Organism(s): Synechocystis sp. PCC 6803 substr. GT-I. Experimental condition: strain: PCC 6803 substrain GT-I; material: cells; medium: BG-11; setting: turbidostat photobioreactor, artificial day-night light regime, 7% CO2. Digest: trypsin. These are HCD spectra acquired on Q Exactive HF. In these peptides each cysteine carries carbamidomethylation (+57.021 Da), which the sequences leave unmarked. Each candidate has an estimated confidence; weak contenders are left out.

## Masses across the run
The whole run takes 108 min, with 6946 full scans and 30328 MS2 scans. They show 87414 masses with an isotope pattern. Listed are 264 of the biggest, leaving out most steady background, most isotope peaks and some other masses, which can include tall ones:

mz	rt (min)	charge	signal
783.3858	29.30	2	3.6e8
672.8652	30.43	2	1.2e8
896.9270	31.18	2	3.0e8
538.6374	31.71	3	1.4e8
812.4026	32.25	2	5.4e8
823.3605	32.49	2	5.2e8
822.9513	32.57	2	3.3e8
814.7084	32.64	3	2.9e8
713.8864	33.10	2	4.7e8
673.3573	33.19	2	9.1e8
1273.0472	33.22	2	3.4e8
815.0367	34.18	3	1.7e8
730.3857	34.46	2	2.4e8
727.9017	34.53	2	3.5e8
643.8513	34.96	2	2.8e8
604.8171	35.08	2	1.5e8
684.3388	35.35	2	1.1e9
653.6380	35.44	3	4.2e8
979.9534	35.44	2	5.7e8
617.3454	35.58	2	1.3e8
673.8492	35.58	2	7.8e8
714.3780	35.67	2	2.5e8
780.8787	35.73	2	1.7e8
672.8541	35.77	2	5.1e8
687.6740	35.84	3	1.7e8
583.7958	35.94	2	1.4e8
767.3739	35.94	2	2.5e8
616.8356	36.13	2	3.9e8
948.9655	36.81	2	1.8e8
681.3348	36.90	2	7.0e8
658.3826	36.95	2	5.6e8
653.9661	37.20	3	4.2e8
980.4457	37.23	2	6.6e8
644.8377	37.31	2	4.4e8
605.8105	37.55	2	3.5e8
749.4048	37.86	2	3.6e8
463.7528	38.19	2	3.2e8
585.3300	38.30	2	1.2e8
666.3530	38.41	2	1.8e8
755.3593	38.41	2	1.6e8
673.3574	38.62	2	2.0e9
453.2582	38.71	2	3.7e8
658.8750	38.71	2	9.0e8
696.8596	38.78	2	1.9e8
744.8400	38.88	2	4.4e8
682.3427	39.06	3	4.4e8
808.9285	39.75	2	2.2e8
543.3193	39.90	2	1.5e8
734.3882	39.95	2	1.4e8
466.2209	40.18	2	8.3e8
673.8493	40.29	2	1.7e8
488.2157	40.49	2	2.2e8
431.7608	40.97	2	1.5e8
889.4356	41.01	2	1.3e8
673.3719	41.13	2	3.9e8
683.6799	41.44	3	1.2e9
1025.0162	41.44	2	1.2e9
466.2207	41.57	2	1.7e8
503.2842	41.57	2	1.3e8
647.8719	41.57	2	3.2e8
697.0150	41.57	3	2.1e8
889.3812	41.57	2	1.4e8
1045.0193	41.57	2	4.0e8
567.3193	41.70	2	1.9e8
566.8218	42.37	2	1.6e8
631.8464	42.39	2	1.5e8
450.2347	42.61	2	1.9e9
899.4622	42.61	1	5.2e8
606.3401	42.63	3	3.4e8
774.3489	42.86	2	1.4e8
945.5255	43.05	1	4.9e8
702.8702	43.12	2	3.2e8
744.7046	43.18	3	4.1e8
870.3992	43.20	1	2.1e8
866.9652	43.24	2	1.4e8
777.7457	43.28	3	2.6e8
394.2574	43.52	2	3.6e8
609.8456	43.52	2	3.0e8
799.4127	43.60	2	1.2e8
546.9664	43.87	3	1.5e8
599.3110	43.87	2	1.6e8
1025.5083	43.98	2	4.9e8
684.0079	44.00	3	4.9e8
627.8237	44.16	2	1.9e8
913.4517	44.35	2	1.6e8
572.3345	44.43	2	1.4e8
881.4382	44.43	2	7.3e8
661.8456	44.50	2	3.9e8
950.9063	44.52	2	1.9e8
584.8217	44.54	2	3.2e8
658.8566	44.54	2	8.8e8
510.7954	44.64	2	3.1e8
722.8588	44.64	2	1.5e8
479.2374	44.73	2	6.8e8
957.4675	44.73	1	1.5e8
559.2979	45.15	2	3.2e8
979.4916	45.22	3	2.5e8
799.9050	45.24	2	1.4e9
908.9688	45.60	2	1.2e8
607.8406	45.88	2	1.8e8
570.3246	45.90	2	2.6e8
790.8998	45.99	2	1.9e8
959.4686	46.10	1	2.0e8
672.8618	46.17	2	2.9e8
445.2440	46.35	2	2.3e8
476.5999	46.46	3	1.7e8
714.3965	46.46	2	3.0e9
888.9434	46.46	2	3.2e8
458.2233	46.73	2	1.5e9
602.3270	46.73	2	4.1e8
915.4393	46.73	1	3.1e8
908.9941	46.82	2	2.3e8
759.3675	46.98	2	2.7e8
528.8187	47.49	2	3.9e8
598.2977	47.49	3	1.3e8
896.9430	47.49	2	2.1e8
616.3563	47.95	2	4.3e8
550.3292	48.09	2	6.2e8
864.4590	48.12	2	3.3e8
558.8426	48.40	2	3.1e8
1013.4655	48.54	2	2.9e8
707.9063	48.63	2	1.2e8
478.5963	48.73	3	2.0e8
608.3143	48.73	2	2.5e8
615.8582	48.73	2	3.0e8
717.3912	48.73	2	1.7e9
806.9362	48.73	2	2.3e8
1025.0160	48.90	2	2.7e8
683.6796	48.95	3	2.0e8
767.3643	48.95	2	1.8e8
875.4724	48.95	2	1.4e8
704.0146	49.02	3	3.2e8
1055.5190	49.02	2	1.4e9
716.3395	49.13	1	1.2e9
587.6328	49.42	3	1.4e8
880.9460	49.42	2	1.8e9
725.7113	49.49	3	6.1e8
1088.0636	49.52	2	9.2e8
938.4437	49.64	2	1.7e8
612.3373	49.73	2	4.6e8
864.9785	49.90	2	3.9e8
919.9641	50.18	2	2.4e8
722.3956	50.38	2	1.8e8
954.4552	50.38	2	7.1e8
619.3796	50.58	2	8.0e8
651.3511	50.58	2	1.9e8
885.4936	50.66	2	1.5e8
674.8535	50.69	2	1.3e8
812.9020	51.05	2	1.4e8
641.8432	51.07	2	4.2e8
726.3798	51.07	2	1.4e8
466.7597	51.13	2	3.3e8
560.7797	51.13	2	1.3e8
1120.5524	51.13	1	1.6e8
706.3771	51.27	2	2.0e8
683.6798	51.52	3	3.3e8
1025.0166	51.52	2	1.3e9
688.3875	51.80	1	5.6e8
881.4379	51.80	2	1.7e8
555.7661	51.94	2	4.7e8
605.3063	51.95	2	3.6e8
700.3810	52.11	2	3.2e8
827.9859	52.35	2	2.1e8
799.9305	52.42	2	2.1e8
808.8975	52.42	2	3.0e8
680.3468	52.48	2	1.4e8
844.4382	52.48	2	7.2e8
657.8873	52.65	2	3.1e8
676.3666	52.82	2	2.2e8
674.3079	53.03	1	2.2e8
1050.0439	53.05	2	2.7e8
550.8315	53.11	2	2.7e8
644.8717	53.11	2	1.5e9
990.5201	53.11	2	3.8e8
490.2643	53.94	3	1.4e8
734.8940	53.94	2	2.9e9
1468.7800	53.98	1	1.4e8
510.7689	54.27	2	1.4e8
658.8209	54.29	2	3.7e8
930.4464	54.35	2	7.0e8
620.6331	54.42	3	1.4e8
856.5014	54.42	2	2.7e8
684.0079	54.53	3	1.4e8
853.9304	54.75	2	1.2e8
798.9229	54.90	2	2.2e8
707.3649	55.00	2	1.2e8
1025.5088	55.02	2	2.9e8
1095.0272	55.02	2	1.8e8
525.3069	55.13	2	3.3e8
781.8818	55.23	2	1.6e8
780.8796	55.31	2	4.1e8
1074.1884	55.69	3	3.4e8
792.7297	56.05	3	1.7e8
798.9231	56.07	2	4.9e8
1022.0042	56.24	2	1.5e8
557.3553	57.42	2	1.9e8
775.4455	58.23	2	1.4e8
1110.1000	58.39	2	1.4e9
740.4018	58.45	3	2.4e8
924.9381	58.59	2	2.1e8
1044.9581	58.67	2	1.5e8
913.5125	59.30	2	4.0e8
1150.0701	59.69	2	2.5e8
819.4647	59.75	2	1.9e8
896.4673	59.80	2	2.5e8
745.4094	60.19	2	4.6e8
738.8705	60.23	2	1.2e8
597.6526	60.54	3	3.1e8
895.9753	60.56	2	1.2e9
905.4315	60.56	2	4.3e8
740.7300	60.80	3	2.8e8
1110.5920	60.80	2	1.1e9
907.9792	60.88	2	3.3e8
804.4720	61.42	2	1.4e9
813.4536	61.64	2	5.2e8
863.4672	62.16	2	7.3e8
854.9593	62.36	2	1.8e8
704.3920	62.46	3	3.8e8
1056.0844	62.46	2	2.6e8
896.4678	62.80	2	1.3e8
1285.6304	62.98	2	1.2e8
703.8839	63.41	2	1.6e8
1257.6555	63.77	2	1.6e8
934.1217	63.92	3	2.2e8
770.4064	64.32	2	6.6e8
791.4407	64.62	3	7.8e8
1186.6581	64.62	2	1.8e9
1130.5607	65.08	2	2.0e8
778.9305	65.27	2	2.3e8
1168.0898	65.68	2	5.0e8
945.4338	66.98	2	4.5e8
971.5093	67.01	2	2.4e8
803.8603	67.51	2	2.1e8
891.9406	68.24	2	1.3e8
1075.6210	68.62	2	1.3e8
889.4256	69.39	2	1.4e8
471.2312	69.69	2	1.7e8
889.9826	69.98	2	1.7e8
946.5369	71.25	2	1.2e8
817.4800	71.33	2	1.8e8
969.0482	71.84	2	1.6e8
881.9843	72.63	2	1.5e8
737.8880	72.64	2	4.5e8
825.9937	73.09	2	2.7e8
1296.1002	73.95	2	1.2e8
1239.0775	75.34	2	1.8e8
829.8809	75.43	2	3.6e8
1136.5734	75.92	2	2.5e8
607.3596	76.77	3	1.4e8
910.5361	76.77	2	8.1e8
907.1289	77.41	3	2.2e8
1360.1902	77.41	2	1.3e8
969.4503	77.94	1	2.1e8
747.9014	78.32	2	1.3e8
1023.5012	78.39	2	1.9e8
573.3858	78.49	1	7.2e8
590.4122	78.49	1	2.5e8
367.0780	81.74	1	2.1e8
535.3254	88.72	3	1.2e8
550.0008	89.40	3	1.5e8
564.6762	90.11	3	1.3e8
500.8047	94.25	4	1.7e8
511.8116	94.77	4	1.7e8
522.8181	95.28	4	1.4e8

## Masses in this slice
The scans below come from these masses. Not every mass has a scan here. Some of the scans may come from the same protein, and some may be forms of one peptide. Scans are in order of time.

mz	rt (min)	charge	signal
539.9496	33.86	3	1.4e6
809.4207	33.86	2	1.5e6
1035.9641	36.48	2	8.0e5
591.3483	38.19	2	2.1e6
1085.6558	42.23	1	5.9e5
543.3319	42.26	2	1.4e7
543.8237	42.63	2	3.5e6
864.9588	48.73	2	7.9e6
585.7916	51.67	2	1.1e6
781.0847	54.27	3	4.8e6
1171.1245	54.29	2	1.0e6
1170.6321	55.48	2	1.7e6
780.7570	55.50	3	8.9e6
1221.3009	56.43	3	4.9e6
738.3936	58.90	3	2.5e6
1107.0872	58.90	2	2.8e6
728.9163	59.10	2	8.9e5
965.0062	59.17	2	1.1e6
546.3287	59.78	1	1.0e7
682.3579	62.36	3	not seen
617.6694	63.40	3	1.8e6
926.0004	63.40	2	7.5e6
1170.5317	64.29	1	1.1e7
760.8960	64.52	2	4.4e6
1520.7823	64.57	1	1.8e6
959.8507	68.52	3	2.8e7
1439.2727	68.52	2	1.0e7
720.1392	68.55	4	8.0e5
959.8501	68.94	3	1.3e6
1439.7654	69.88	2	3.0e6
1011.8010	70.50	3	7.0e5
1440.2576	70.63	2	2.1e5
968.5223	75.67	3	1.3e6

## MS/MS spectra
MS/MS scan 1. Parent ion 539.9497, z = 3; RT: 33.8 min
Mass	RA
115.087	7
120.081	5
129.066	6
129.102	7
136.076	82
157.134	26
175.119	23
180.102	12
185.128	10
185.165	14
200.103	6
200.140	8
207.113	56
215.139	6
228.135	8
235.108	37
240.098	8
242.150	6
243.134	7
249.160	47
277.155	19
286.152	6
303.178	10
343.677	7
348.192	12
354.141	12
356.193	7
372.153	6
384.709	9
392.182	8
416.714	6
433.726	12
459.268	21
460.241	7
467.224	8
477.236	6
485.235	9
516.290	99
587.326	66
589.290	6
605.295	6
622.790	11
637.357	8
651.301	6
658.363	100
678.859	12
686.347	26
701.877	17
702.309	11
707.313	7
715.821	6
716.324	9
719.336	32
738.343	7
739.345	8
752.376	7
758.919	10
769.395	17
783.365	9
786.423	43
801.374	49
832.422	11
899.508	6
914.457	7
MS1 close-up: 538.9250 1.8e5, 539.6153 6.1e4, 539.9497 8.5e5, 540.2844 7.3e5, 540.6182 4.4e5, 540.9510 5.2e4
Matched peaks: 129.066 [internal-AG], 136.076 [imm. Y], 175.119 [y1], 200.103 [internal-QA], 200.140 [internal-NL-CO], 207.113 [a2], 215.139 [internal-IE-CO], 228.135 [internal-NL], 235.108 [b2], 242.150 [internal-LQ], 243.134 [internal-IE], 249.160 [internal-YI-CO], 277.155 [internal-YI], 286.152 [y2-NH3], 303.178 [y2], 348.192 [b3], 354.141 [internal-EQN-H2O], 356.193 [internal-QNL], 372.153 [internal-EQN], 459.268 [y4], 477.236 [b4], 485.235 [internal-IEQN], 516.290 [y5], 587.326 [y6], 605.295 [b5], 658.363 [y7], 702.309 [b6-NH3], 719.336 [b6], 769.395 [y8-NH3], 786.423 [y8], 832.422 [b7], 899.508 [y9]
Putative IDs: {"AYIEQNLQAAGGVQR": "99%"}

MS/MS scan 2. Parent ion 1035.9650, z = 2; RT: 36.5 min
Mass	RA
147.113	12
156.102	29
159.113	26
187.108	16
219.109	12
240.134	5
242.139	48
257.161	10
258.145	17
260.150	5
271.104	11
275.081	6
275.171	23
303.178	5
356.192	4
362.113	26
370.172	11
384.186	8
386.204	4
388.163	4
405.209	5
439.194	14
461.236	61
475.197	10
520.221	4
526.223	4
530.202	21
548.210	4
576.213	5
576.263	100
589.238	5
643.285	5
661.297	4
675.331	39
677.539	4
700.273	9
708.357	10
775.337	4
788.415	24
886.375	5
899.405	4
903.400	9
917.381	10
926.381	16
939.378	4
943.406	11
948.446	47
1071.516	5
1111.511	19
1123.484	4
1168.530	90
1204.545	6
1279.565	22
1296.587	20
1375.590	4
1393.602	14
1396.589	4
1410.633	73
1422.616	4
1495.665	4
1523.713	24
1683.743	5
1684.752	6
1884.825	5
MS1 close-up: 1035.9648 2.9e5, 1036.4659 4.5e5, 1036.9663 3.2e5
Matched peaks: 147.113 [y1], 159.113 [a2], 187.108 [b2], 257.161 [y2-H2O], 258.145 [y2-NH3], 275.081 [internal-GGC], 275.171 [y2], 356.192 [internal-INQ], 362.113 [internal-SGGC], 370.172 [b5-H2O], 386.204 [y3-H2O], 388.163 [internal-CIN], 461.236 [y4], 520.221 [a6], 530.202 [b6-H2O], 548.210 [b6], 576.263 [y5], 643.285 [b7-H2O], 661.297 [b7], 675.331 [y6], 775.337 [b8], 788.415 [y7], 886.375 [b9-NH3], 899.405 [y16++], 903.400 [b9], 948.446 [y8], 1111.511 [y9], 1123.484 [b11], 1168.530 [y10], 1279.565 [y11-NH3], 1296.587 [y11], 1393.602 [y12-NH3], 1396.589 [b13], 1410.633 [y12], 1495.665 [b14], 1523.713 [y13], 1683.743 [y14], 1684.752 [y14 13C], 1884.825 [y17]
Putative IDs: {"SVSGGCINQGYCLVDGEQK": "99%"}

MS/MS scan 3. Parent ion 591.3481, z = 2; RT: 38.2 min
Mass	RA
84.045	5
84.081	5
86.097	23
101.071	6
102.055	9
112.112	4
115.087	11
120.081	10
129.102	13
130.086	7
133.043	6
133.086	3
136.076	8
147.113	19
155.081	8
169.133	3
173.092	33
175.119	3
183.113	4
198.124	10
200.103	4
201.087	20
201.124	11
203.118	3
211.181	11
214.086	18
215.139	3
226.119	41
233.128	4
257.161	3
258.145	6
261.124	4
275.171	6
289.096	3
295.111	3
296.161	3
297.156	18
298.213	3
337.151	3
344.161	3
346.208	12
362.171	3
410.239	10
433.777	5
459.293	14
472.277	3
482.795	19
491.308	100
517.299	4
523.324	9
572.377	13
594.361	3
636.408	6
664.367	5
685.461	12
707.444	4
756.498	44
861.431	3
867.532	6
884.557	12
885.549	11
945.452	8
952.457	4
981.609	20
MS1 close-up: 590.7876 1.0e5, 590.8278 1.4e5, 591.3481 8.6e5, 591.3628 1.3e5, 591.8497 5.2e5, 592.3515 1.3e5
Matched peaks: 84.045 [imm. E-H2O], 84.081 [imm. K-NH3], 86.097 [imm. L/I], 101.071 [imm. Q], 102.055 [imm. E], 129.102 [y1-H2O], 130.086 [y1-NH3], 147.113 [y1], 173.092 [a2], 198.124 [internal-PQ-CO], 200.103 [internal-QA], 201.087 [b2], 226.119 [internal-PQ], 257.161 [y2-H2O], 258.145 [y2-NH3], 275.171 [y2], 297.156 [internal-PQA], 298.213 [internal-ALI], 346.208 [y3], 410.239 [internal-PQAL], 459.293 [y4], 482.795 [y9-NH3++], 491.308 [y9++], 523.324 [internal-PQALI], 572.377 [y5], 636.408 [internal-PQALIL], 685.461 [y6], 756.498 [y7], 867.532 [y8-NH3], 884.557 [y8], 981.609 [y9]
Putative IDs: {"AEPQALILAQK": "99%"}

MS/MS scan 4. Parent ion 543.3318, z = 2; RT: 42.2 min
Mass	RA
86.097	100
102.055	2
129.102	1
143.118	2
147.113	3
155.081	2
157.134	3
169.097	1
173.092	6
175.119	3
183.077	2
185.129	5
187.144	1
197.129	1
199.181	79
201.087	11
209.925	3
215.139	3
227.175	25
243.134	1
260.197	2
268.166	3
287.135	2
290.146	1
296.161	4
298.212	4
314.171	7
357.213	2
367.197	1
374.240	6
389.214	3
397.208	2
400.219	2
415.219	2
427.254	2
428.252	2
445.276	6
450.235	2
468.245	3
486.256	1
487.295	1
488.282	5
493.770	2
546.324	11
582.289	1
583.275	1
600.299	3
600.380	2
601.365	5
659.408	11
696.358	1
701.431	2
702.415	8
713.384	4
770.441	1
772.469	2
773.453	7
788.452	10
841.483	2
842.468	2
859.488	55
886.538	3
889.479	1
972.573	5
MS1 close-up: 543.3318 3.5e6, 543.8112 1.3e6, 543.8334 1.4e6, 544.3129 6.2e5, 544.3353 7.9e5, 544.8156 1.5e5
Matched peaks: 86.097 [imm. L/I], 102.055 [imm. E], 129.102 [y1-H2O], 147.113 [y1], 155.081 [internal-TA-H2O], 157.134 [internal-IA-CO], 173.092 [internal-TA], 183.077 [internal-AE-H2O], 185.129 [internal-IA], 187.144 [internal-LT-CO], 197.129 [internal-LT-H2O], 199.181 [a2], 201.087 [internal-AE], 215.139 [internal-LT], 227.175 [b2], 243.134 [internal-EL], 260.197 [y2], 287.135 [internal-TAN], 296.161 [internal-IAE-H2O], 298.212 [b3], 314.171 [internal-IAE], 357.213 [y3-NH3], 374.240 [y3], 400.219 [internal-LTAN], 415.219 [internal-AELT], 427.254 [b4], 428.252 [y4-NH3], 445.276 [y4], 546.324 [y5], 659.408 [y6], 770.441 [y7-H2O], 788.452 [y7], 841.483 [y8-H2O], 842.468 [y8-NH3], 859.488 [y8], 972.573 [y9]
Putative IDs: {"IIAELTANLK": "99%"}

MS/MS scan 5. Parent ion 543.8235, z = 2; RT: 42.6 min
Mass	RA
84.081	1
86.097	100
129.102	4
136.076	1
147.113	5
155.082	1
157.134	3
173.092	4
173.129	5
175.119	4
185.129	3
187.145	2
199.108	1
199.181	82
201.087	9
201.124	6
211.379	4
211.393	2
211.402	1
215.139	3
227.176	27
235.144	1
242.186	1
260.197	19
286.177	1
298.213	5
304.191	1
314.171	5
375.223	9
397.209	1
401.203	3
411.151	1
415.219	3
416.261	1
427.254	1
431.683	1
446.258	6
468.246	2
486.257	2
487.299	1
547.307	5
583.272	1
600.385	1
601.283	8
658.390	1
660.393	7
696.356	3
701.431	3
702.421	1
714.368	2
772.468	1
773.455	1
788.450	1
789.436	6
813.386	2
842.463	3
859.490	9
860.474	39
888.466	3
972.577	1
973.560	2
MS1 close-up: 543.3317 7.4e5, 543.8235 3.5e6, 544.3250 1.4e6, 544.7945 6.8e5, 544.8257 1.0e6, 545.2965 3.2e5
Compared with scan 4, the neutral mass is about 0.98 Da heavier. Recurring here: that scan's b2, b3, b4, y1 and y2. Moved by the same mass: that scan's y3 to 375.223, y4 to 446.258, y5 to 547.307, y6 to 660.393, y7 to 789.436.
Matched peaks: 84.081 [imm. K-NH3], 86.097 [imm. L/I], 129.102 [y1-H2O], 147.113 [y1], 155.082 [internal-TA-H2O], 157.134 [internal-IA-CO], 173.092 [internal-TA], 185.129 [internal-IA], 187.145 [internal-LT-CO], 199.181 [a2], 201.087 [internal-AE], 215.139 [internal-LT], 227.176 [b2], 242.186 [y2-H2O], 260.197 [y2], 286.177 [internal-LTA], 298.213 [b3], 314.171 [internal-IAE], 375.223 [y3], 401.203 [internal-LTAN[+0.9840]], 415.219 [internal-AELT], 427.254 [b4], 446.258 [y4], 547.307 [y5], 660.393 [y6], 789.436 [y7], 842.463 [y8-H2O], 860.474 [y8], 973.560 [y9]
Putative IDs: {"IIAELTAN[+0.9840]LK": "99%"}

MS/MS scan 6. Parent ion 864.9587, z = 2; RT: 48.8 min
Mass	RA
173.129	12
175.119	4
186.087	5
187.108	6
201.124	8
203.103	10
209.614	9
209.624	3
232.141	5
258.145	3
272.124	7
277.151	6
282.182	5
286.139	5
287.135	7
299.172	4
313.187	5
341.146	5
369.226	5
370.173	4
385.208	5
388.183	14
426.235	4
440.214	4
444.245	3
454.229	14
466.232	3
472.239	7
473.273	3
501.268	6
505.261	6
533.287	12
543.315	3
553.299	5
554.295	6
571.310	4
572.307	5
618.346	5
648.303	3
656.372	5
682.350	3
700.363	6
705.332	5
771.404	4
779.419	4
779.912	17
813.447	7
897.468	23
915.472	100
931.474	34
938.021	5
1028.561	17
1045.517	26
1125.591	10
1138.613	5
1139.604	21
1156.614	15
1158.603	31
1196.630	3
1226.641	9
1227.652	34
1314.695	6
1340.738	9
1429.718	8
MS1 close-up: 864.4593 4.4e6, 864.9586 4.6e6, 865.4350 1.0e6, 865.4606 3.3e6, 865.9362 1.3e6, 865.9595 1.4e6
Matched peaks: 187.108 [b2], 258.145 [y2-NH3], 272.124 [internal-DGV], 282.182 [b3-H2O], 286.139 [internal-IDG], 385.208 [internal-IDGV], 444.245 [a5], 454.229 [b5-H2O], 472.239 [b5], 505.261 [y4], 543.315 [a6], 553.299 [b6-H2O], 571.310 [b6], 618.346 [y5], 931.474 [y8], 1045.517 [y9], 1158.603 [y10], 1314.695 [y12], 1429.718 [y13]
Putative IDs: {"VSIDGVINPSELTEQK": "99%"}
Probably mixed in: TTGQIAQIPIGDAMVGR, charge 2, m/z 864.46; its peaks: 175.119 [y1], 203.103 [b2], 232.141 [y2], 388.183 [b4], 501.268 [b5], 533.287 [y5], 572.307 [b6], 700.363 [b7], 705.332 [y7], 813.447 [b8], 915.472 [y9], 1028.561 [y10], 1156.614 [y11], 1227.652 [y12], 1340.738 [y13]

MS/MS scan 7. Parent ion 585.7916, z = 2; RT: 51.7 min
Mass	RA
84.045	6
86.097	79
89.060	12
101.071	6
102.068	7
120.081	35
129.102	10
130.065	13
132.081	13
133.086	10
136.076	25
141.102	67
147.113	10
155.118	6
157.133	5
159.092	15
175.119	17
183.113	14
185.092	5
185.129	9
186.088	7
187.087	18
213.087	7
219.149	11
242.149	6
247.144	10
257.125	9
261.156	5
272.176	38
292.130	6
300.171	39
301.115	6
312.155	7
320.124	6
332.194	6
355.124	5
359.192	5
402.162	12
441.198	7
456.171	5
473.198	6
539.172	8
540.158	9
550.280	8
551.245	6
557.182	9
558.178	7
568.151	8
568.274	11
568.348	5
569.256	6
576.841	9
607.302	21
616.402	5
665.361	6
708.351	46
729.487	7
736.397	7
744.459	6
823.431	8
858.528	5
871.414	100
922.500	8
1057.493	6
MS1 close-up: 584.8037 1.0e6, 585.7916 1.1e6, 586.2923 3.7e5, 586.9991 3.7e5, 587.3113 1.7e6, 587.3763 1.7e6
Matched peaks: 86.097 [imm. L/I], 120.081 [imm. F], 136.076 [imm. Y], 159.092 [imm. W], 175.119 [y1], 272.176 [a2], 300.171 [b2], 550.280 [y4], 607.302 [y5], 708.351 [y6], 871.414 [y7], 1057.493 [y8]
Putative IDs: {"LWYTGPMFR": "99%"}

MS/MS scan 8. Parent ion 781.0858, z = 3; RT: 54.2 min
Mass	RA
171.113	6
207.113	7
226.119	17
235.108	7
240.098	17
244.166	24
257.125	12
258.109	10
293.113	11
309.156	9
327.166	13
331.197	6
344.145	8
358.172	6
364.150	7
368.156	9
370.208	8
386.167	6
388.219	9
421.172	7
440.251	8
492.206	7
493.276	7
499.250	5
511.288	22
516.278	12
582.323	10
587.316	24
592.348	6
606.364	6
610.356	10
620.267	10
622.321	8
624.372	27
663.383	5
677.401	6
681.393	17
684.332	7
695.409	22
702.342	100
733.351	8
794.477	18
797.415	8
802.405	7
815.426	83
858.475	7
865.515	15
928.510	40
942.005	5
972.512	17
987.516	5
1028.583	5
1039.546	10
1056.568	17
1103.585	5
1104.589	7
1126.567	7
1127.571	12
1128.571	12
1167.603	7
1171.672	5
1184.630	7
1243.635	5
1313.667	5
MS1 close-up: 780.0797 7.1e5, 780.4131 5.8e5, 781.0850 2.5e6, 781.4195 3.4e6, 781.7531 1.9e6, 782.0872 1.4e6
Matched peaks: 171.113 [b2], 207.113 [internal-AY-CO], 226.119 [internal-PQ], 235.108 [internal-AY], 240.098 [internal-EQ-H2O], 244.166 [y2], 257.125 [internal-QQ], 258.109 [internal-EQ], 293.113 [internal-YE], 309.156 [internal-PQT-H2O], 327.166 [internal-PQT], 331.197 [y3], 364.150 [internal-AYE], 368.156 [internal-EQQ-H2O], 370.208 [y4-H2O], 386.167 [internal-EQQ], 388.219 [y4], 421.172 [internal-YEQ], 440.251 [internal-PQTL], 492.206 [internal-AYEQ], 499.250 [y5-NH3], 511.288 [internal-PQTLA], 516.278 [y5], 587.316 [y6], 592.348 [b6-H2O], 610.356 [b6], 624.372 [internal-PQTLAI], 663.383 [b7-H2O], 681.393 [b7], 684.332 [y7-H2O], 702.342 [y7], 794.477 [b8], 797.415 [y8-H2O], 815.426 [y8], 865.515 [b9], 928.510 [y9], 1028.583 [b10], 1039.546 [y10-NH3], 1056.568 [y10], 1167.603 [y11-NH3], 1184.630 [y11], 1313.667 [y12]
Putative IDs: {"VAPQTLAIAYEQQLIN[+0.9840]AQGSPK": "99%"}

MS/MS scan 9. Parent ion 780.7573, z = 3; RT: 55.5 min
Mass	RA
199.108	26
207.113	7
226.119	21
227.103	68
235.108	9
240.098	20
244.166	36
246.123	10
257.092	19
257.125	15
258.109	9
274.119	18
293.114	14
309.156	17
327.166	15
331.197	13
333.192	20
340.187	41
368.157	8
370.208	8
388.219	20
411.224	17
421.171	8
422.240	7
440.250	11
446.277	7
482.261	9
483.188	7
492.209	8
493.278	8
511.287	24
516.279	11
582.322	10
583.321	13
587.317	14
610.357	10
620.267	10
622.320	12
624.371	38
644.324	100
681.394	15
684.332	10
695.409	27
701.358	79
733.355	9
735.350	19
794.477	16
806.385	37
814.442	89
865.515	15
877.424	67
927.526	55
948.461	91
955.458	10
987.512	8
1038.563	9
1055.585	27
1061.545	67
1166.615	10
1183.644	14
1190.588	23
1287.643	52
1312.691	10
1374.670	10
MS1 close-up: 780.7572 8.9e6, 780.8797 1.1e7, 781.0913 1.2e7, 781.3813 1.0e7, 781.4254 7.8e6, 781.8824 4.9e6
Relative to scan 8, this peptide measures about 0.99 Da lighter. Recurring here: scan 8's b7, b8, b9, y2, y3, y4, y5 and y6. Shifted by that mass: that scan's y7 to 701.358, y8 to 814.442, y9 to 927.526, y10 to 1055.585, y11 to 1183.644.
Matched peaks: 244.166 [y2], 257.125 [internal-AQG], 309.156 [internal-PQT-H2O], 327.166 [internal-PQT], 331.197 [y3], 370.208 [y4-H2O], 388.219 [y4], 421.171 [internal-YEQ], 440.250 [internal-PQTL], 492.209 [internal-AYEQ], 511.287 [internal-PQTLA], 516.279 [y5], 583.321 [y11-H2O++], 587.317 [y6], 610.357 [b6], 624.371 [internal-PQTLAI], 681.394 [b7], 684.332 [y7-NH3], 701.358 [y7], 794.477 [b8], 814.442 [y8], 865.515 [b9], 927.526 [y9], 1038.563 [y10-NH3], 1055.585 [y10], 1166.615 [y11-NH3], 1183.644 [y11], 1312.691 [y12]
Putative IDs: {"VAPQTLAIAYEQQLINAQGSPK": "99%"}
Probably mixed in: WSPELAAACELWK, charge 2, m/z 780.88; its peaks: 274.119 [b2], 333.192 [y2], 446.277 [y3], 735.350 [y5], 806.385 [y6], 877.424 [y7], 948.461 [y8], 1061.545 [y9], 1190.588 [y10], 1287.643 [y11], 1374.670 [y12]

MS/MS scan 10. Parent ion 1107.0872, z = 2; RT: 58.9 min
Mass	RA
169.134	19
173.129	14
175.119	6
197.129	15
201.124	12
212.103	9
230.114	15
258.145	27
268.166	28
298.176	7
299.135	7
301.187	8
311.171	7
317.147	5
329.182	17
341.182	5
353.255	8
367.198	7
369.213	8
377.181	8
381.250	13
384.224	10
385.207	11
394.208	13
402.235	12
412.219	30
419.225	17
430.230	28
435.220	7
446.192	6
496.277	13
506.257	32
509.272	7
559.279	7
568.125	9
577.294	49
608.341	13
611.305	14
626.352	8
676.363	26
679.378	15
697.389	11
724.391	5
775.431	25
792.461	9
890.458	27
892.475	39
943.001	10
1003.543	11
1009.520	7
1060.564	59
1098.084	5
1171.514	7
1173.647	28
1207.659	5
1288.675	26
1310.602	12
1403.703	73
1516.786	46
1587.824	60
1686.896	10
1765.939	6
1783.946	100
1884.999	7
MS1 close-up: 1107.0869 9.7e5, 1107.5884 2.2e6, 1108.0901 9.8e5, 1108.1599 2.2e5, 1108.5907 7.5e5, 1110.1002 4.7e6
Matched peaks: 169.134 [internal-PV-CO], 173.129 [a2], 197.129 [internal-PV], 201.124 [b2], 212.103 [internal-GAT-H2O], 230.114 [internal-GAT], 258.145 [b3], 268.166 [internal-PVA], 298.176 [internal-TPV], 301.187 [a4], 311.171 [b4-H2O], 329.182 [b4], 369.213 [internal-ATPV], 381.250 [internal-PVAI], 385.207 [internal-GLDV], 402.235 [a5], 412.219 [b5-H2O], 419.225 [y4], 430.230 [b5], 496.277 [internal-PVAID], 506.257 [y5], 509.272 [b6-H2O], 559.279 [y6-H2O], 577.294 [y6], 608.341 [b7-H2O], 611.305 [internal-PVAIDD], 626.352 [b7], 676.363 [y7], 679.378 [b8-H2O], 697.389 [b8], 775.431 [y8], 792.461 [b9-H2O], 890.458 [y9], 892.475 [y18++], 943.001 [y19++], 1003.543 [y10], 1060.564 [y11], 1098.084 [parent-H2O++], 1173.647 [y12], 1288.675 [y13], 1403.703 [y14], 1516.786 [y15], 1587.824 [y16], 1686.896 [y17], 1765.939 [y18-H2O], 1783.946 [y18], 1884.999 [y19]
Putative IDs: {"SLGATPVAIDDLGLDVVASGSQK": "99%"}

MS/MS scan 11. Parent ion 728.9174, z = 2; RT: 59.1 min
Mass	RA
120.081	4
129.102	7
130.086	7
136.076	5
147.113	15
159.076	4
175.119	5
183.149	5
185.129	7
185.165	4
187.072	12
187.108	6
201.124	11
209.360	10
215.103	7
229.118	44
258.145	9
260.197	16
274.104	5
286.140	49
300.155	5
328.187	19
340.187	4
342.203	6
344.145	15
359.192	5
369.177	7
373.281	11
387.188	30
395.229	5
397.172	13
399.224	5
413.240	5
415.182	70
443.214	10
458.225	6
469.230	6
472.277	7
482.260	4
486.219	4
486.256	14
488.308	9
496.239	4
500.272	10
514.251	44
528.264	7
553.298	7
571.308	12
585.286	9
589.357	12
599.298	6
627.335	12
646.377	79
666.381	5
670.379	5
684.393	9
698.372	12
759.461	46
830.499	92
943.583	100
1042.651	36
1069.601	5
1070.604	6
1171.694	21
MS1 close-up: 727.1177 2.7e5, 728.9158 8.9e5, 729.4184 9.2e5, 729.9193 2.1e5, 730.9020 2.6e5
Matched peaks: 129.102 [y1-H2O], 130.086 [y1-NH3], 147.113 [y1], 159.076 [a2], 185.129 [internal-IA], 187.072 [b2], 187.108 [internal-DV-CO], 201.124 [internal-VE-CO], 215.103 [internal-DV], 229.118 [internal-VE], 258.145 [a3], 260.197 [y2], 274.104 [internal-GTD], 286.140 [b3], 328.187 [internal-VEV], 342.203 [internal-EVI], 344.145 [internal-DVE], 373.281 [y3], 387.188 [a4], 397.172 [b4-H2O], 413.240 [internal-EVIA], 415.182 [b4], 443.214 [internal-DVEV], 486.256 [a5], 488.308 [y4], 496.239 [b5-H2O], 514.251 [b5], 589.357 [y5], 627.335 [b6], 646.377 [y6], 670.379 [a7], 684.393 [y13-H2O++], 698.372 [b7], 759.461 [y7], 830.499 [y8], 943.583 [y9], 1042.651 [y10], 1171.694 [y11]
Putative IDs: {"ADVEVIALGTDILK": "99%"}

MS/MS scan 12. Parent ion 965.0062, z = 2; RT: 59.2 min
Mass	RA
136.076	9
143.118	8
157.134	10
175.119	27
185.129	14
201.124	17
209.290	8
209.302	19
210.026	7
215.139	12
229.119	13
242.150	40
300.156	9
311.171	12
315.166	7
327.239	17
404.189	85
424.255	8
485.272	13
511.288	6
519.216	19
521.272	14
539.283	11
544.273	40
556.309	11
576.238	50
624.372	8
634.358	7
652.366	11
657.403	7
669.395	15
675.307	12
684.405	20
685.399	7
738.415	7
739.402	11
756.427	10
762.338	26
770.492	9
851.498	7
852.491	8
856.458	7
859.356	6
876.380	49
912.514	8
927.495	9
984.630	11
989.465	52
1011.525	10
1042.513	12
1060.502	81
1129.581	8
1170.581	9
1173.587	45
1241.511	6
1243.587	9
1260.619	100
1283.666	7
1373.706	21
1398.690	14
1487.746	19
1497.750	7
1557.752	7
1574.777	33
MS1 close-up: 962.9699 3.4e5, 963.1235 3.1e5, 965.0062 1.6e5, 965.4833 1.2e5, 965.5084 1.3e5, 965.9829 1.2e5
Matched peaks: 157.134 [a2], 175.119 [y1], 185.129 [b2], 201.124 [internal-LS], 242.150 [b3], 315.166 [internal-LSN], 404.189 [y4], 424.255 [b5-H2O], 519.216 [y5], 539.283 [b6-NH3], 556.309 [b6], 576.238 [y6], 652.366 [b7-NH3], 669.395 [b7], 675.307 [y7], 738.415 [b8-H2O], 739.402 [b8-NH3], 756.427 [b8], 762.338 [y8], 851.498 [b9-H2O], 852.491 [b9-NH3], 859.356 [y9-NH3], 876.380 [y9], 989.465 [y10], 1060.502 [y11], 1173.587 [y12], 1243.587 [y13-NH3], 1260.619 [y13], 1373.706 [y14], 1487.746 [y15], 1557.752 [y16-NH3], 1574.777 [y16]
Putative IDs: {"ALGLSNLSLALNSVGN[+0.9840]GGDR": "99%"}

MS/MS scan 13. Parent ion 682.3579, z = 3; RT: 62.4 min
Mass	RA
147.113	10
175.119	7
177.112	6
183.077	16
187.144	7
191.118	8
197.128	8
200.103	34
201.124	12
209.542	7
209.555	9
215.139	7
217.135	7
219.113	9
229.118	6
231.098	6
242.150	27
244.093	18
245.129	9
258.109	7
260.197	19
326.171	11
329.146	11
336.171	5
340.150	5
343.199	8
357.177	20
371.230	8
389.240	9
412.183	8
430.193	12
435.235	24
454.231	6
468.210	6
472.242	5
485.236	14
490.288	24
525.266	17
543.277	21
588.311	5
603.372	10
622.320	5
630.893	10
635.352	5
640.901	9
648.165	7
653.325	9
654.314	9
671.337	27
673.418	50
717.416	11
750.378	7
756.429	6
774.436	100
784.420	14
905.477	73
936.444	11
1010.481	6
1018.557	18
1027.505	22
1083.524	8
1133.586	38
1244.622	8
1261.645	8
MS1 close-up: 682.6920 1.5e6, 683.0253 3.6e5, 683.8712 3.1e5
Matched peaks: 147.113 [y1], 183.077 [b2-NH3], 187.144 [internal-TL-CO], 197.128 [internal-TL-H2O], 200.103 [b2], 201.124 [internal-DL-CO], 215.139 [internal-TL], 229.118 [internal-DL], 231.098 [internal-ET], 242.150 [internal-LQ], 244.093 [internal-QD], 258.109 [internal-QE], 260.197 [y2], 329.146 [b3], 343.199 [internal-TLQ], 357.177 [internal-LQD], 371.230 [y3-H2O], 389.240 [y3], 412.183 [b4-H2O], 430.193 [b4], 472.242 [internal-QETL], 485.236 [internal-QLQD], 490.288 [y4], 525.266 [b5-H2O], 543.277 [b5], 603.372 [y5], 622.320 [y11-H2O++], 653.325 [b6-H2O], 654.314 [b6-NH3], 671.337 [b6], 717.416 [y6], 756.429 [y7-H2O], 774.436 [y7], 784.420 [b7], 905.477 [y8], 1010.481 [b9-NH3], 1018.557 [y9], 1027.505 [b9], 1133.586 [y10], 1244.622 [y11-NH3], 1261.645 [y11]
Putative IDs: {"AQETLQLQDLMGNITELK": "99%"}

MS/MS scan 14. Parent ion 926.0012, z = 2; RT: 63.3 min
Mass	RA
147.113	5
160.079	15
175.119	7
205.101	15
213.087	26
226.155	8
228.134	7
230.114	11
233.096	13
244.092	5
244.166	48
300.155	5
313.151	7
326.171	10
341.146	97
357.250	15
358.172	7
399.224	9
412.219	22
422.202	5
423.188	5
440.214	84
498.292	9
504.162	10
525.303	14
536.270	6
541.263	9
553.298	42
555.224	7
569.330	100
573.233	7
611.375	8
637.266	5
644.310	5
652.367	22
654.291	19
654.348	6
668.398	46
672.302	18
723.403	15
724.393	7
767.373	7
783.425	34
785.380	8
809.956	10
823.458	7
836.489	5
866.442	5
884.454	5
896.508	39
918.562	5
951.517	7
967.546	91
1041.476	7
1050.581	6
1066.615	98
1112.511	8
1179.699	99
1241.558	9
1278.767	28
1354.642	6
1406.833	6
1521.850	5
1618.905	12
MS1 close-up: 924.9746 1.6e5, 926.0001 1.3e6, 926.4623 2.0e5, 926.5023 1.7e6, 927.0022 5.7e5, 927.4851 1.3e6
Matched peaks: 147.113 [y1], 205.101 [a2], 213.087 [internal-PD], 226.155 [y2-H2O], 228.134 [internal-QV], 233.096 [b2], 244.092 [internal-DQ], 244.166 [y2], 300.155 [internal-ALD], 326.171 [internal-PDL], 341.146 [internal-PDQ], 357.250 [y3], 399.224 [internal-VALD], 440.214 [internal-PDQV], 525.303 [y10-NH3++], 553.298 [internal-PDQVI], 555.224 [b5-H2O], 569.330 [y5], 573.233 [b5], 644.310 [a6], 652.367 [internal-PDQVIV], 654.291 [b6-H2O], 668.398 [y6], 672.302 [b6], 767.373 [b7-H2O], 783.425 [y7], 785.380 [b7], 809.956 [y15++], 866.442 [b8-H2O], 884.454 [b8], 896.508 [y8], 967.546 [y9], 1066.615 [y10], 1179.699 [y11], 1278.767 [y12], 1406.833 [y13], 1521.850 [y14], 1618.905 [y15]
Putative IDs: {"MTPDQVIVALDVPDLPK": "99%"}

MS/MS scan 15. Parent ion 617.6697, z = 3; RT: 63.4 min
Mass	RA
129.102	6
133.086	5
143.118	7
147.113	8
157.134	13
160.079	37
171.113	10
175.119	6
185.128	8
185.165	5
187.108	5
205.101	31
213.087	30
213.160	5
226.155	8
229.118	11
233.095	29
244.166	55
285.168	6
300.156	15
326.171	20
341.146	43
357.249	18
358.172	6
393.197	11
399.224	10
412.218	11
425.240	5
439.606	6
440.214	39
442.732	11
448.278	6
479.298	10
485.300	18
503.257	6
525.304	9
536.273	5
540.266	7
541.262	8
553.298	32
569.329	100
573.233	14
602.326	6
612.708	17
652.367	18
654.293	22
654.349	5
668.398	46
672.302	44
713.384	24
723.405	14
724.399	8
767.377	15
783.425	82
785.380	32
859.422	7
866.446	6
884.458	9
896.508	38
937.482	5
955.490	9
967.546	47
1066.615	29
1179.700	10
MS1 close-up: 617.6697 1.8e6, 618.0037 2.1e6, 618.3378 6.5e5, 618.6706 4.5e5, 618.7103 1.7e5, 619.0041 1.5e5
The same neutral mass as scan 14, in a different charge state and at about the same time. Recurring here: scan 14's y3, y5, y6, y7, y8, y9, y10 and y11.
Matched peaks: 129.102 [y1-H2O], 143.118 [internal-VA-CO], 147.113 [y1], 157.134 [internal-AL-CO], 171.113 [internal-VA], 185.128 [internal-AL], 185.165 [internal-VI-CO], 205.101 [a2], 213.087 [internal-PD], 213.160 [internal-VI], 226.155 [y2-H2O], 229.118 [internal-LD], 233.095 [b2], 244.166 [y2], 285.168 [y5++], 300.156 [internal-ALD], 326.171 [internal-PDL], 341.146 [internal-PDQ], 357.249 [y3], 399.224 [internal-VALD], 425.240 [internal-LDVP], 440.214 [internal-PDQV], 553.298 [internal-PDQVI], 569.329 [y5], 573.233 [b5], 652.367 [internal-PDQVIV], 654.293 [b6-H2O], 668.398 [y6], 672.302 [b6], 767.377 [b7-H2O], 783.425 [y7], 785.380 [b7], 866.446 [b8-H2O], 884.458 [b8], 896.508 [y8], 937.482 [b9-H2O], 955.490 [b9], 967.546 [y9], 1066.615 [y10], 1179.700 [y11]
Putative IDs: {"MTPDQVIVALDVPDLPK": "99%"}

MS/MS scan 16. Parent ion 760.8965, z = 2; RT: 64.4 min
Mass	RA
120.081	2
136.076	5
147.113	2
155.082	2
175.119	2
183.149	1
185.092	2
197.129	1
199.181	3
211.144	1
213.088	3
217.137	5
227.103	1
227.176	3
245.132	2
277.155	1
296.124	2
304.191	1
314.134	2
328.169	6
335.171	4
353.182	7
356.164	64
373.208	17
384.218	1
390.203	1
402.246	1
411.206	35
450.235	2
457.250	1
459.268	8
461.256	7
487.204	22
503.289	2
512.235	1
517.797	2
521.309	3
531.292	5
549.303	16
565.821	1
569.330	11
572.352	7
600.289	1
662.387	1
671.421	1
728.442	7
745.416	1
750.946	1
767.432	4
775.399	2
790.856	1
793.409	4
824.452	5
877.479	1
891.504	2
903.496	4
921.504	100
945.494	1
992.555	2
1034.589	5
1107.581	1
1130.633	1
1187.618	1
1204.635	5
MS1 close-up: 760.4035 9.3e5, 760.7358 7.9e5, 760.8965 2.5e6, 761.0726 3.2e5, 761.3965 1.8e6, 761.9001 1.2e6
Matched peaks: 147.113 [y1], 155.082 [internal-PG], 183.149 [internal-IP-CO], 197.129 [internal-PV], 211.144 [internal-IP], 217.137 [internal-ML-CO], 227.103 [internal-PE], 245.132 [internal-ML], 328.169 [a3], 353.182 [internal-PGPT], 356.164 [b3], 373.208 [y3], 384.218 [y7++], 450.235 [internal-PGPTP], 461.256 [y9++], 487.204 [b4], 517.797 [y10++], 549.303 [internal-PGPTPV], 569.330 [y5], 600.289 [b5], 767.432 [y7], 824.452 [y8], 903.496 [y9-H2O], 921.504 [y9], 1034.589 [y10]
Putative IDs: {"[-17.0265]-QMLMIPGPTPVPEK": "99%"}

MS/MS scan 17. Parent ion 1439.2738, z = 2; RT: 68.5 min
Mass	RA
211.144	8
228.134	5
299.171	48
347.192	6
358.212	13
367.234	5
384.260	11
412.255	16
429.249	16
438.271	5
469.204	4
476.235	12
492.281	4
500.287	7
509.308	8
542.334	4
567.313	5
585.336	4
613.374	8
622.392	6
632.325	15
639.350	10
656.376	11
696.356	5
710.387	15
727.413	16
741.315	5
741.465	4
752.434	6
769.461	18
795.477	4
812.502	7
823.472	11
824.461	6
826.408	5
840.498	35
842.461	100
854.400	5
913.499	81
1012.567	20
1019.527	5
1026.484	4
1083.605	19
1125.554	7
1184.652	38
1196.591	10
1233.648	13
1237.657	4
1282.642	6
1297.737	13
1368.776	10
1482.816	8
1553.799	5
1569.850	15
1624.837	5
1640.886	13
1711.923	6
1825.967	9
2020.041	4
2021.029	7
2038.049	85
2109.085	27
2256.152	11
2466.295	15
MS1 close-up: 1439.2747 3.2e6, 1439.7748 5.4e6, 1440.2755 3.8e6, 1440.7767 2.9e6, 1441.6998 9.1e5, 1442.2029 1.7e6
Matched peaks: 211.144 [internal-LP], 228.134 [internal-LN], 299.171 [b3], 347.192 [y3], 358.212 [internal-PLF], 367.234 [internal-PLGV], 384.260 [a4], 412.255 [b4], 429.249 [internal-PLFA], 438.271 [internal-LNLP], 469.204 [internal-PDNAA], 476.235 [y4], 492.281 [b5-NH3], 509.308 [b5], 567.313 [internal-PLGVEA], 622.392 [b6], 632.325 [y6], 741.465 [a7], 752.434 [b7-NH3], 769.461 [b7], 812.502 [a8], 823.472 [b8-NH3], 840.498 [b8], 842.461 [y8], 913.499 [y9], 1012.567 [y10], 1019.527 [y21++], 1083.605 [y11], 1184.652 [y12], 1233.648 [y25++], 1237.657 [b12], 1297.737 [y13], 1368.776 [y14], 1482.816 [y15], 1569.850 [y16], 1640.886 [y17], 1711.923 [y18], 1825.967 [y19], 2020.041 [y21-H2O], 2021.029 [y21-NH3], 2038.049 [y21], 2109.085 [y22], 2256.152 [y23], 2466.295 [y25]
Putative IDs: {"ALNLPLFAPDNAASNAITAVAPLGVEAEK": "99%"}

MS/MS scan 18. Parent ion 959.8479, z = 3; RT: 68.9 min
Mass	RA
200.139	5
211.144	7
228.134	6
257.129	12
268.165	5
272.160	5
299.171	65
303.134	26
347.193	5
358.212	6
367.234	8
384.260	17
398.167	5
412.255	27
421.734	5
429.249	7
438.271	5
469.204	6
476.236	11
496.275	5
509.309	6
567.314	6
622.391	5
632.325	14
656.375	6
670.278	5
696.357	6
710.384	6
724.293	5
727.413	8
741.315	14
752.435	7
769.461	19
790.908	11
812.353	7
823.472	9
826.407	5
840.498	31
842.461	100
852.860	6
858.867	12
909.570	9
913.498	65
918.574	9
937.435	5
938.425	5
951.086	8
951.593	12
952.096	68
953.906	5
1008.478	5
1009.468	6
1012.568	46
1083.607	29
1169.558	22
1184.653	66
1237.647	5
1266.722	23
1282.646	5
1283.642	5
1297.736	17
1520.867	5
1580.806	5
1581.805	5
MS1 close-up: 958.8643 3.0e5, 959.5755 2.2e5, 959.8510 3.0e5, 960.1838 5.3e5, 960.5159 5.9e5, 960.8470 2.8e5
The same neutral mass as scan 17, at another charge and at about the same time. Recurring here: scan 17's y4, y6, y8, y9, y10, y11, y12 and y13.
Matched peaks: 200.139 [internal-LN-CO], 211.144 [internal-LP], 228.134 [internal-LN], 268.165 [internal-VAP], 272.160 [internal-TAV], 299.171 [b3], 347.193 [y3], 358.212 [internal-PLF], 367.234 [internal-PLGV], 384.260 [a4], 398.167 [internal-APDN], 412.255 [b4], 421.734 [y8++], 429.249 [internal-PLFA], 438.271 [internal-LNLP], 469.204 [internal-PDNAA], 476.236 [y4], 496.275 [internal-PLGVE], 509.309 [b5], 567.314 [internal-PLGVEA], 622.391 [b6], 632.325 [y6], 752.435 [b7-NH3], 769.461 [b7], 823.472 [b8-NH3], 840.498 [b8], 842.461 [y8], 913.498 [y9], 1012.568 [y10], 1083.607 [y11], 1184.653 [y12], 1237.647 [b12], 1297.736 [y13], 1580.806 [b16], 1581.805 [b16 13C]
Putative IDs: {"ALNLPLFAPDNAASNAITAVAPLGVEAEK": "99%"}

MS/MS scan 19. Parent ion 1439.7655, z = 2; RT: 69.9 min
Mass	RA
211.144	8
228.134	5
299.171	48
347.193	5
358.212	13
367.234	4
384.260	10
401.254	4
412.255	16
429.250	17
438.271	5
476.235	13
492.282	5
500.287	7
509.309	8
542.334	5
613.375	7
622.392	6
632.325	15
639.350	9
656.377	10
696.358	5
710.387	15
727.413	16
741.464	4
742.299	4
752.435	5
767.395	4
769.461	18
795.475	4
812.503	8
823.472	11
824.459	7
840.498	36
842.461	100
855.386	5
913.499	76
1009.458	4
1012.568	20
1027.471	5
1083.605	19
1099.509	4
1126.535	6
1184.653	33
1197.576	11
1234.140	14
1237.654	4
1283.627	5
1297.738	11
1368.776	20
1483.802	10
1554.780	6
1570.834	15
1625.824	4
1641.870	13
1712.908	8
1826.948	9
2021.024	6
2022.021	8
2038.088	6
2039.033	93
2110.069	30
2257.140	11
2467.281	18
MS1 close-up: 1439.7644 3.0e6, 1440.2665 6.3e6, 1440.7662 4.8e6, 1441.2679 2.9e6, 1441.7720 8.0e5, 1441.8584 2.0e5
Compared with scan 17, the neutral mass is about 0.98 Da heavier. Recurring here: that scan's y6, y8, y9, y10, y11, y12, y13 and y14. Shifted by that mass: that scan's y15 to 1483.802, y16 to 1570.834, y17 to 1641.870, y18 to 1712.908, y19 to 1826.948.
Matched peaks: 211.144 [internal-LP], 228.134 [internal-LN], 299.171 [b3], 347.193 [y3], 358.212 [internal-PLF], 367.234 [internal-PLGV], 384.260 [a4], 412.255 [b4], 429.250 [internal-PLFA], 438.271 [internal-LNLP], 476.235 [y4], 492.282 [b5-NH3], 509.309 [b5], 622.392 [b6], 632.325 [y6], 741.464 [a7], 752.435 [b7-NH3], 769.461 [b7], 812.503 [a8], 823.472 [b8-NH3], 824.459 [y8-H2O], 840.498 [b8], 842.461 [y8], 913.499 [y9], 1012.568 [y10], 1083.605 [y11], 1184.653 [y12], 1234.140 [y25++], 1237.654 [b12], 1297.738 [y13], 1368.776 [y14], 1483.802 [y15], 1570.834 [y16], 1641.870 [y17], 1712.908 [y18], 1826.948 [y19], 2021.024 [y21-H2O], 2022.021 [y21-NH3], 2039.033 [y21], 2110.069 [y22], 2257.140 [y23], 2467.281 [y25]
Putative IDs: {"ALNLPLFAPDNAASN[+0.9840]AITAVAPLGVEAEK": "99%"}

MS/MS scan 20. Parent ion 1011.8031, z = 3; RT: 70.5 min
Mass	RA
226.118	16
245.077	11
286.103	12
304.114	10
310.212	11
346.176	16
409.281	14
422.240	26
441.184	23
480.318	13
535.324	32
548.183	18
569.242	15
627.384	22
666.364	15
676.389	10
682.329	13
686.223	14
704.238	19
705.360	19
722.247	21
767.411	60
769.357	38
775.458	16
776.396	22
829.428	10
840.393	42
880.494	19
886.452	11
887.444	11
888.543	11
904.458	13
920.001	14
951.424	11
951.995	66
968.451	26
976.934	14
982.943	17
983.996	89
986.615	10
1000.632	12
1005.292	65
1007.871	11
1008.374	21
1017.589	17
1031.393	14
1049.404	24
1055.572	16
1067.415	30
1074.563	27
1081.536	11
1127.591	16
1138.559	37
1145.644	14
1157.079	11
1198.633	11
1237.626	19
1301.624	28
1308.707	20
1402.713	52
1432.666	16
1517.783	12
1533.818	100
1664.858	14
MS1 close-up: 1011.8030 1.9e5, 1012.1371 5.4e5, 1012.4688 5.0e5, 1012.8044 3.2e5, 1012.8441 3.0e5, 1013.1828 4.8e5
Matched peaks: 286.103 [b3-H2O], 304.114 [b3], 346.176 [internal-PFT], 422.240 [internal-PPIN], 441.184 [y3], 535.324 [internal-PPINL], 548.183 [b5], 569.242 [y4], 666.364 [internal-PPINLM], 682.329 [y5], 704.238 [b7-H2O], 705.360 [y6-CH4SO], 722.247 [b7], 769.357 [y6], 776.396 [y7-CH4SO], 840.393 [y7], 904.458 [y8-CH4SO], 951.424 [y8-NH3], 951.995 [y17-CH4SO++], 968.451 [y8], 983.996 [y17++], 1049.404 [b10-H2O], 1067.415 [b10], 1074.563 [y10-CH4SO], 1081.536 [y9], 1138.559 [y10], 1237.626 [y11-CH4SO], 1301.624 [y11], 1432.666 [y12]
Putative IDs: {"STDEDSSPFTPPINLMYGLQASLQM[+15.9949]M[+15.9949]K": "99%"}
Probably mixed in: DSTTNPSLITAAAQMPQYQEIVDSTLLK, charge 3, m/z 1012.51; its peaks: 676.389 [y6], 775.458 [y7], 888.543 [y8], 1017.589 [y9], 1145.644 [y10], 1308.707 [y11], 1533.818 [y13], 1664.858 [y14]

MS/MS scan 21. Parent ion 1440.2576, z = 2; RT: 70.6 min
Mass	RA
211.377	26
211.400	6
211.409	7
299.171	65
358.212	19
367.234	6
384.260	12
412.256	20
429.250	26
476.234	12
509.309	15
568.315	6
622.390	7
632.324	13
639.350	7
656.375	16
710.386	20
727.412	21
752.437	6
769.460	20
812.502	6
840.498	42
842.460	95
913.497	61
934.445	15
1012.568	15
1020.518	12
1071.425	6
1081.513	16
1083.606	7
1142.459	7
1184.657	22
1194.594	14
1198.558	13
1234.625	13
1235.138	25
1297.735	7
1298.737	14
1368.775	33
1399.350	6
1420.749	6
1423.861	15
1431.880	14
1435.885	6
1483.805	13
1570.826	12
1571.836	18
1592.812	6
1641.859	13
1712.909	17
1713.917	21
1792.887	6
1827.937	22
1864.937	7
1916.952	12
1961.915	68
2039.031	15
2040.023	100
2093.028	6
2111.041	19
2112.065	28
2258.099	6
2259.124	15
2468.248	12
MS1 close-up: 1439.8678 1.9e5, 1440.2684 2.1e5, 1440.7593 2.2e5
Against scan 19, this peptide measures about 0.98 Da heavier. Recurring here: that scan's y11, y12, y13, y14, y15, y16, y17 and y18. Moved by the same mass: that scan's y19 to 1827.937, y21 to 2040.023, y22 to 2111.041, y23 to 2258.099, y25 to 2468.248.
Matched peaks: 299.171 [b3], 358.212 [internal-PLF], 367.234 [internal-PLGV], 384.260 [a4], 412.256 [b4], 429.250 [internal-PLFA], 476.234 [y4], 509.309 [b5], 622.390 [b6], 632.324 [y6], 752.437 [b7-NH3], 769.460 [b7], 812.502 [a8], 840.498 [b8], 842.460 [y8], 913.497 [y9], 1012.568 [y10], 1020.518 [y21++], 1083.606 [y11], 1184.657 [y12], 1234.625 [y25++], 1297.735 [y13], 1368.775 [y14], 1483.805 [y15], 1570.826 [y16], 1571.836 [y16 13C], 1641.859 [y17], 1712.909 [y18], 1713.917 [y18 13C], 1827.937 [y19], 2040.023 [y21], 2093.028 [y22-H2O], 2111.041 [y22], 2258.099 [y23], 2468.248 [y25]
Putative IDs: {"ALNLPLFAPDN[+0.9840]AASN[+0.9840]AITAVAPLGVEAEK": "98%"}

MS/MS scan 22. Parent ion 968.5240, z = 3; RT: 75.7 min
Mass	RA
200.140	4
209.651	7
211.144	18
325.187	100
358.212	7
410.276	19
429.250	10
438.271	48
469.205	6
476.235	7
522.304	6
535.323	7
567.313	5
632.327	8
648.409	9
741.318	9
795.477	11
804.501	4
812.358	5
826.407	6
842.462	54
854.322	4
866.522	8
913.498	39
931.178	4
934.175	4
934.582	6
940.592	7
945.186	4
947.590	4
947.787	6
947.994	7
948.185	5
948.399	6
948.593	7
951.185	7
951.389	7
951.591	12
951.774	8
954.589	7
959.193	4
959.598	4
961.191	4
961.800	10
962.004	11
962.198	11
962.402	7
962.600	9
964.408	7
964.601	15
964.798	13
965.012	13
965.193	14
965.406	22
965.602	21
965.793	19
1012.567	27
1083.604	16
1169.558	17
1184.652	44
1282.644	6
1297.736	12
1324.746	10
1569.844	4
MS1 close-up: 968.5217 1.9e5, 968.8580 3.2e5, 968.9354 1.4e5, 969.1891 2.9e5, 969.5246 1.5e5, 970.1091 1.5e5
Against scan 17, this peptide measures about 26.02 Da heavier. Recurring here: scan 17's y6, y8, y9, y10, y11, y12, y13 and y16. Moved by the same mass: scan 17's b3 to 325.187, b4 to 438.271, b5 to 535.323, b6 to 648.409, b7 to 795.477.
Matched peaks: 211.144 [b2], 325.187 [b3], 358.212 [internal-PLF], 410.276 [a4], 429.250 [internal-PLFA], 438.271 [b4], 469.205 [internal-PDNAA], 476.235 [y4], 535.323 [b5], 567.313 [internal-PLGVEA], 632.327 [y6], 648.409 [b6], 795.477 [b7], 842.462 [y8], 913.498 [y9], 1012.567 [y10], 1083.604 [y11], 1184.652 [y12], 1297.736 [y13], 1569.844 [y16]
Putative IDs: {"[+26.0157]-ALNLPLFAPDNAASNAITAVAPLGVEAEK": "90%"}

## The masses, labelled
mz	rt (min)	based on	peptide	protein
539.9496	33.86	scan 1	AYIEQNLQAAGGVQR	hisS
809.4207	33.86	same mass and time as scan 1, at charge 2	AYIEQNLQAAGGVQR	hisS
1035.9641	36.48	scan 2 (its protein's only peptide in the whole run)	SVSGGCINQGYCLVDGEQK	slr1563 (rests on one peptide)
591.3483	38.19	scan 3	AEPQALILAQK	hisS
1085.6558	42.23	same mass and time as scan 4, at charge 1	IIAELTANLK	Soluble hydrogenase 42 kD subunit (P74281)
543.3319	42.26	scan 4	IIAELTANLK	Soluble hydrogenase 42 kD subunit (P74281)
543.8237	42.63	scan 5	IIAELTAN[+0.9840]LK	Soluble hydrogenase 42 kD subunit (P74281)
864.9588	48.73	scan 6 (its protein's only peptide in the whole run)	VSIDGVINPSELTEQK	Ssl2971 protein (P74362) (rests on one peptide)
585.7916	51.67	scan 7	LWYTGPMFR	hisS
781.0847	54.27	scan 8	VAPQTLAIAYEQQLIN[+0.9840]AQGSPK	Slr2070 protein (P73370)
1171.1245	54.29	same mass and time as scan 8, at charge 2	VAPQTLAIAYEQQLIN[+0.9840]AQGSPK	Slr2070 protein (P73370)
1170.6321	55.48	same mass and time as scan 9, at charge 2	VAPQTLAIAYEQQLINAQGSPK	Slr2070 protein (P73370)
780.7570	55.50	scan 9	VAPQTLAIAYEQQLINAQGSPK	Slr2070 protein (P73370)
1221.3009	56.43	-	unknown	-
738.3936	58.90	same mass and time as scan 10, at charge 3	SLGATPVAIDDLGLDVVASGSQK	Soluble hydrogenase 42 kD subunit (P74281)
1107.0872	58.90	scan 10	SLGATPVAIDDLGLDVVASGSQK	Soluble hydrogenase 42 kD subunit (P74281)
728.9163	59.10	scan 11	ADVEVIALGTDILK	hisS
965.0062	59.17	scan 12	ALGLSNLSLALNSVGN[+0.9840]GGDR	hisS
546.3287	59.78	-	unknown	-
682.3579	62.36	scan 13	AQETLQLQDLMGNITELK	hisS
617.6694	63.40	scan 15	MTPDQVIVALDVPDLPK	pyrF
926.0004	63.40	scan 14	MTPDQVIVALDVPDLPK	pyrF
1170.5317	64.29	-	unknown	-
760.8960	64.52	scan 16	[-17.0265]-QMLMIPGPTPVPEK	Soluble hydrogenase 42 kD subunit (P74281)
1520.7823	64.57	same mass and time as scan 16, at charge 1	[-17.0265]-QMLMIPGPTPVPEK	Soluble hydrogenase 42 kD subunit (P74281)
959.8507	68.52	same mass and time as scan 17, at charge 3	ALNLPLFAPDNAASNAITAVAPLGVEAEK	Soluble hydrogenase 42 kD subunit (P74281)
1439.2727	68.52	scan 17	ALNLPLFAPDNAASNAITAVAPLGVEAEK	Soluble hydrogenase 42 kD subunit (P74281)
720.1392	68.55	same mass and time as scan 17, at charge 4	ALNLPLFAPDNAASNAITAVAPLGVEAEK	Soluble hydrogenase 42 kD subunit (P74281)
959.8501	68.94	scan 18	ALNLPLFAPDNAASNAITAVAPLGVEAEK	Soluble hydrogenase 42 kD subunit (P74281)
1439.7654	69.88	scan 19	ALNLPLFAPDNAASN[+0.9840]AITAVAPLGVEAEK	Soluble hydrogenase 42 kD subunit (P74281)
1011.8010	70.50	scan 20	STDEDSSPFTPPINLMYGLQASLQM[+15.9949]M[+15.9949]K	Soluble hydrogenase 42 kD subunit (P74281)
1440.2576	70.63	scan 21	ALNLPLFAPDN[+0.9840]AASN[+0.9840]AITAVAPLGVEAEK	Soluble hydrogenase 42 kD subunit (P74281)
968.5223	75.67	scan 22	[+26.0157]-ALNLPLFAPDNAASNAITAVAPLGVEAEK	Soluble hydrogenase 42 kD subunit (P74281)

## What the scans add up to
- Scans 1, 3, 7, 11, 12 and 13: 6 peptides of Histidine--tRNA ligase (hisS, Q55653). These scans cover residues 90-113, 140-173, 337-347 and 401-418 of its 447 residues.
- Scans 4, 5, 10, 16, 17, 18, 19, 20, 21 and 22: 5 peptides of Soluble hydrogenase 42 kD subunit (sll1559, P74281). These scans cover residues 5-18, 38-47, 172-194, 233-259 and 283-311 of its 384 residues.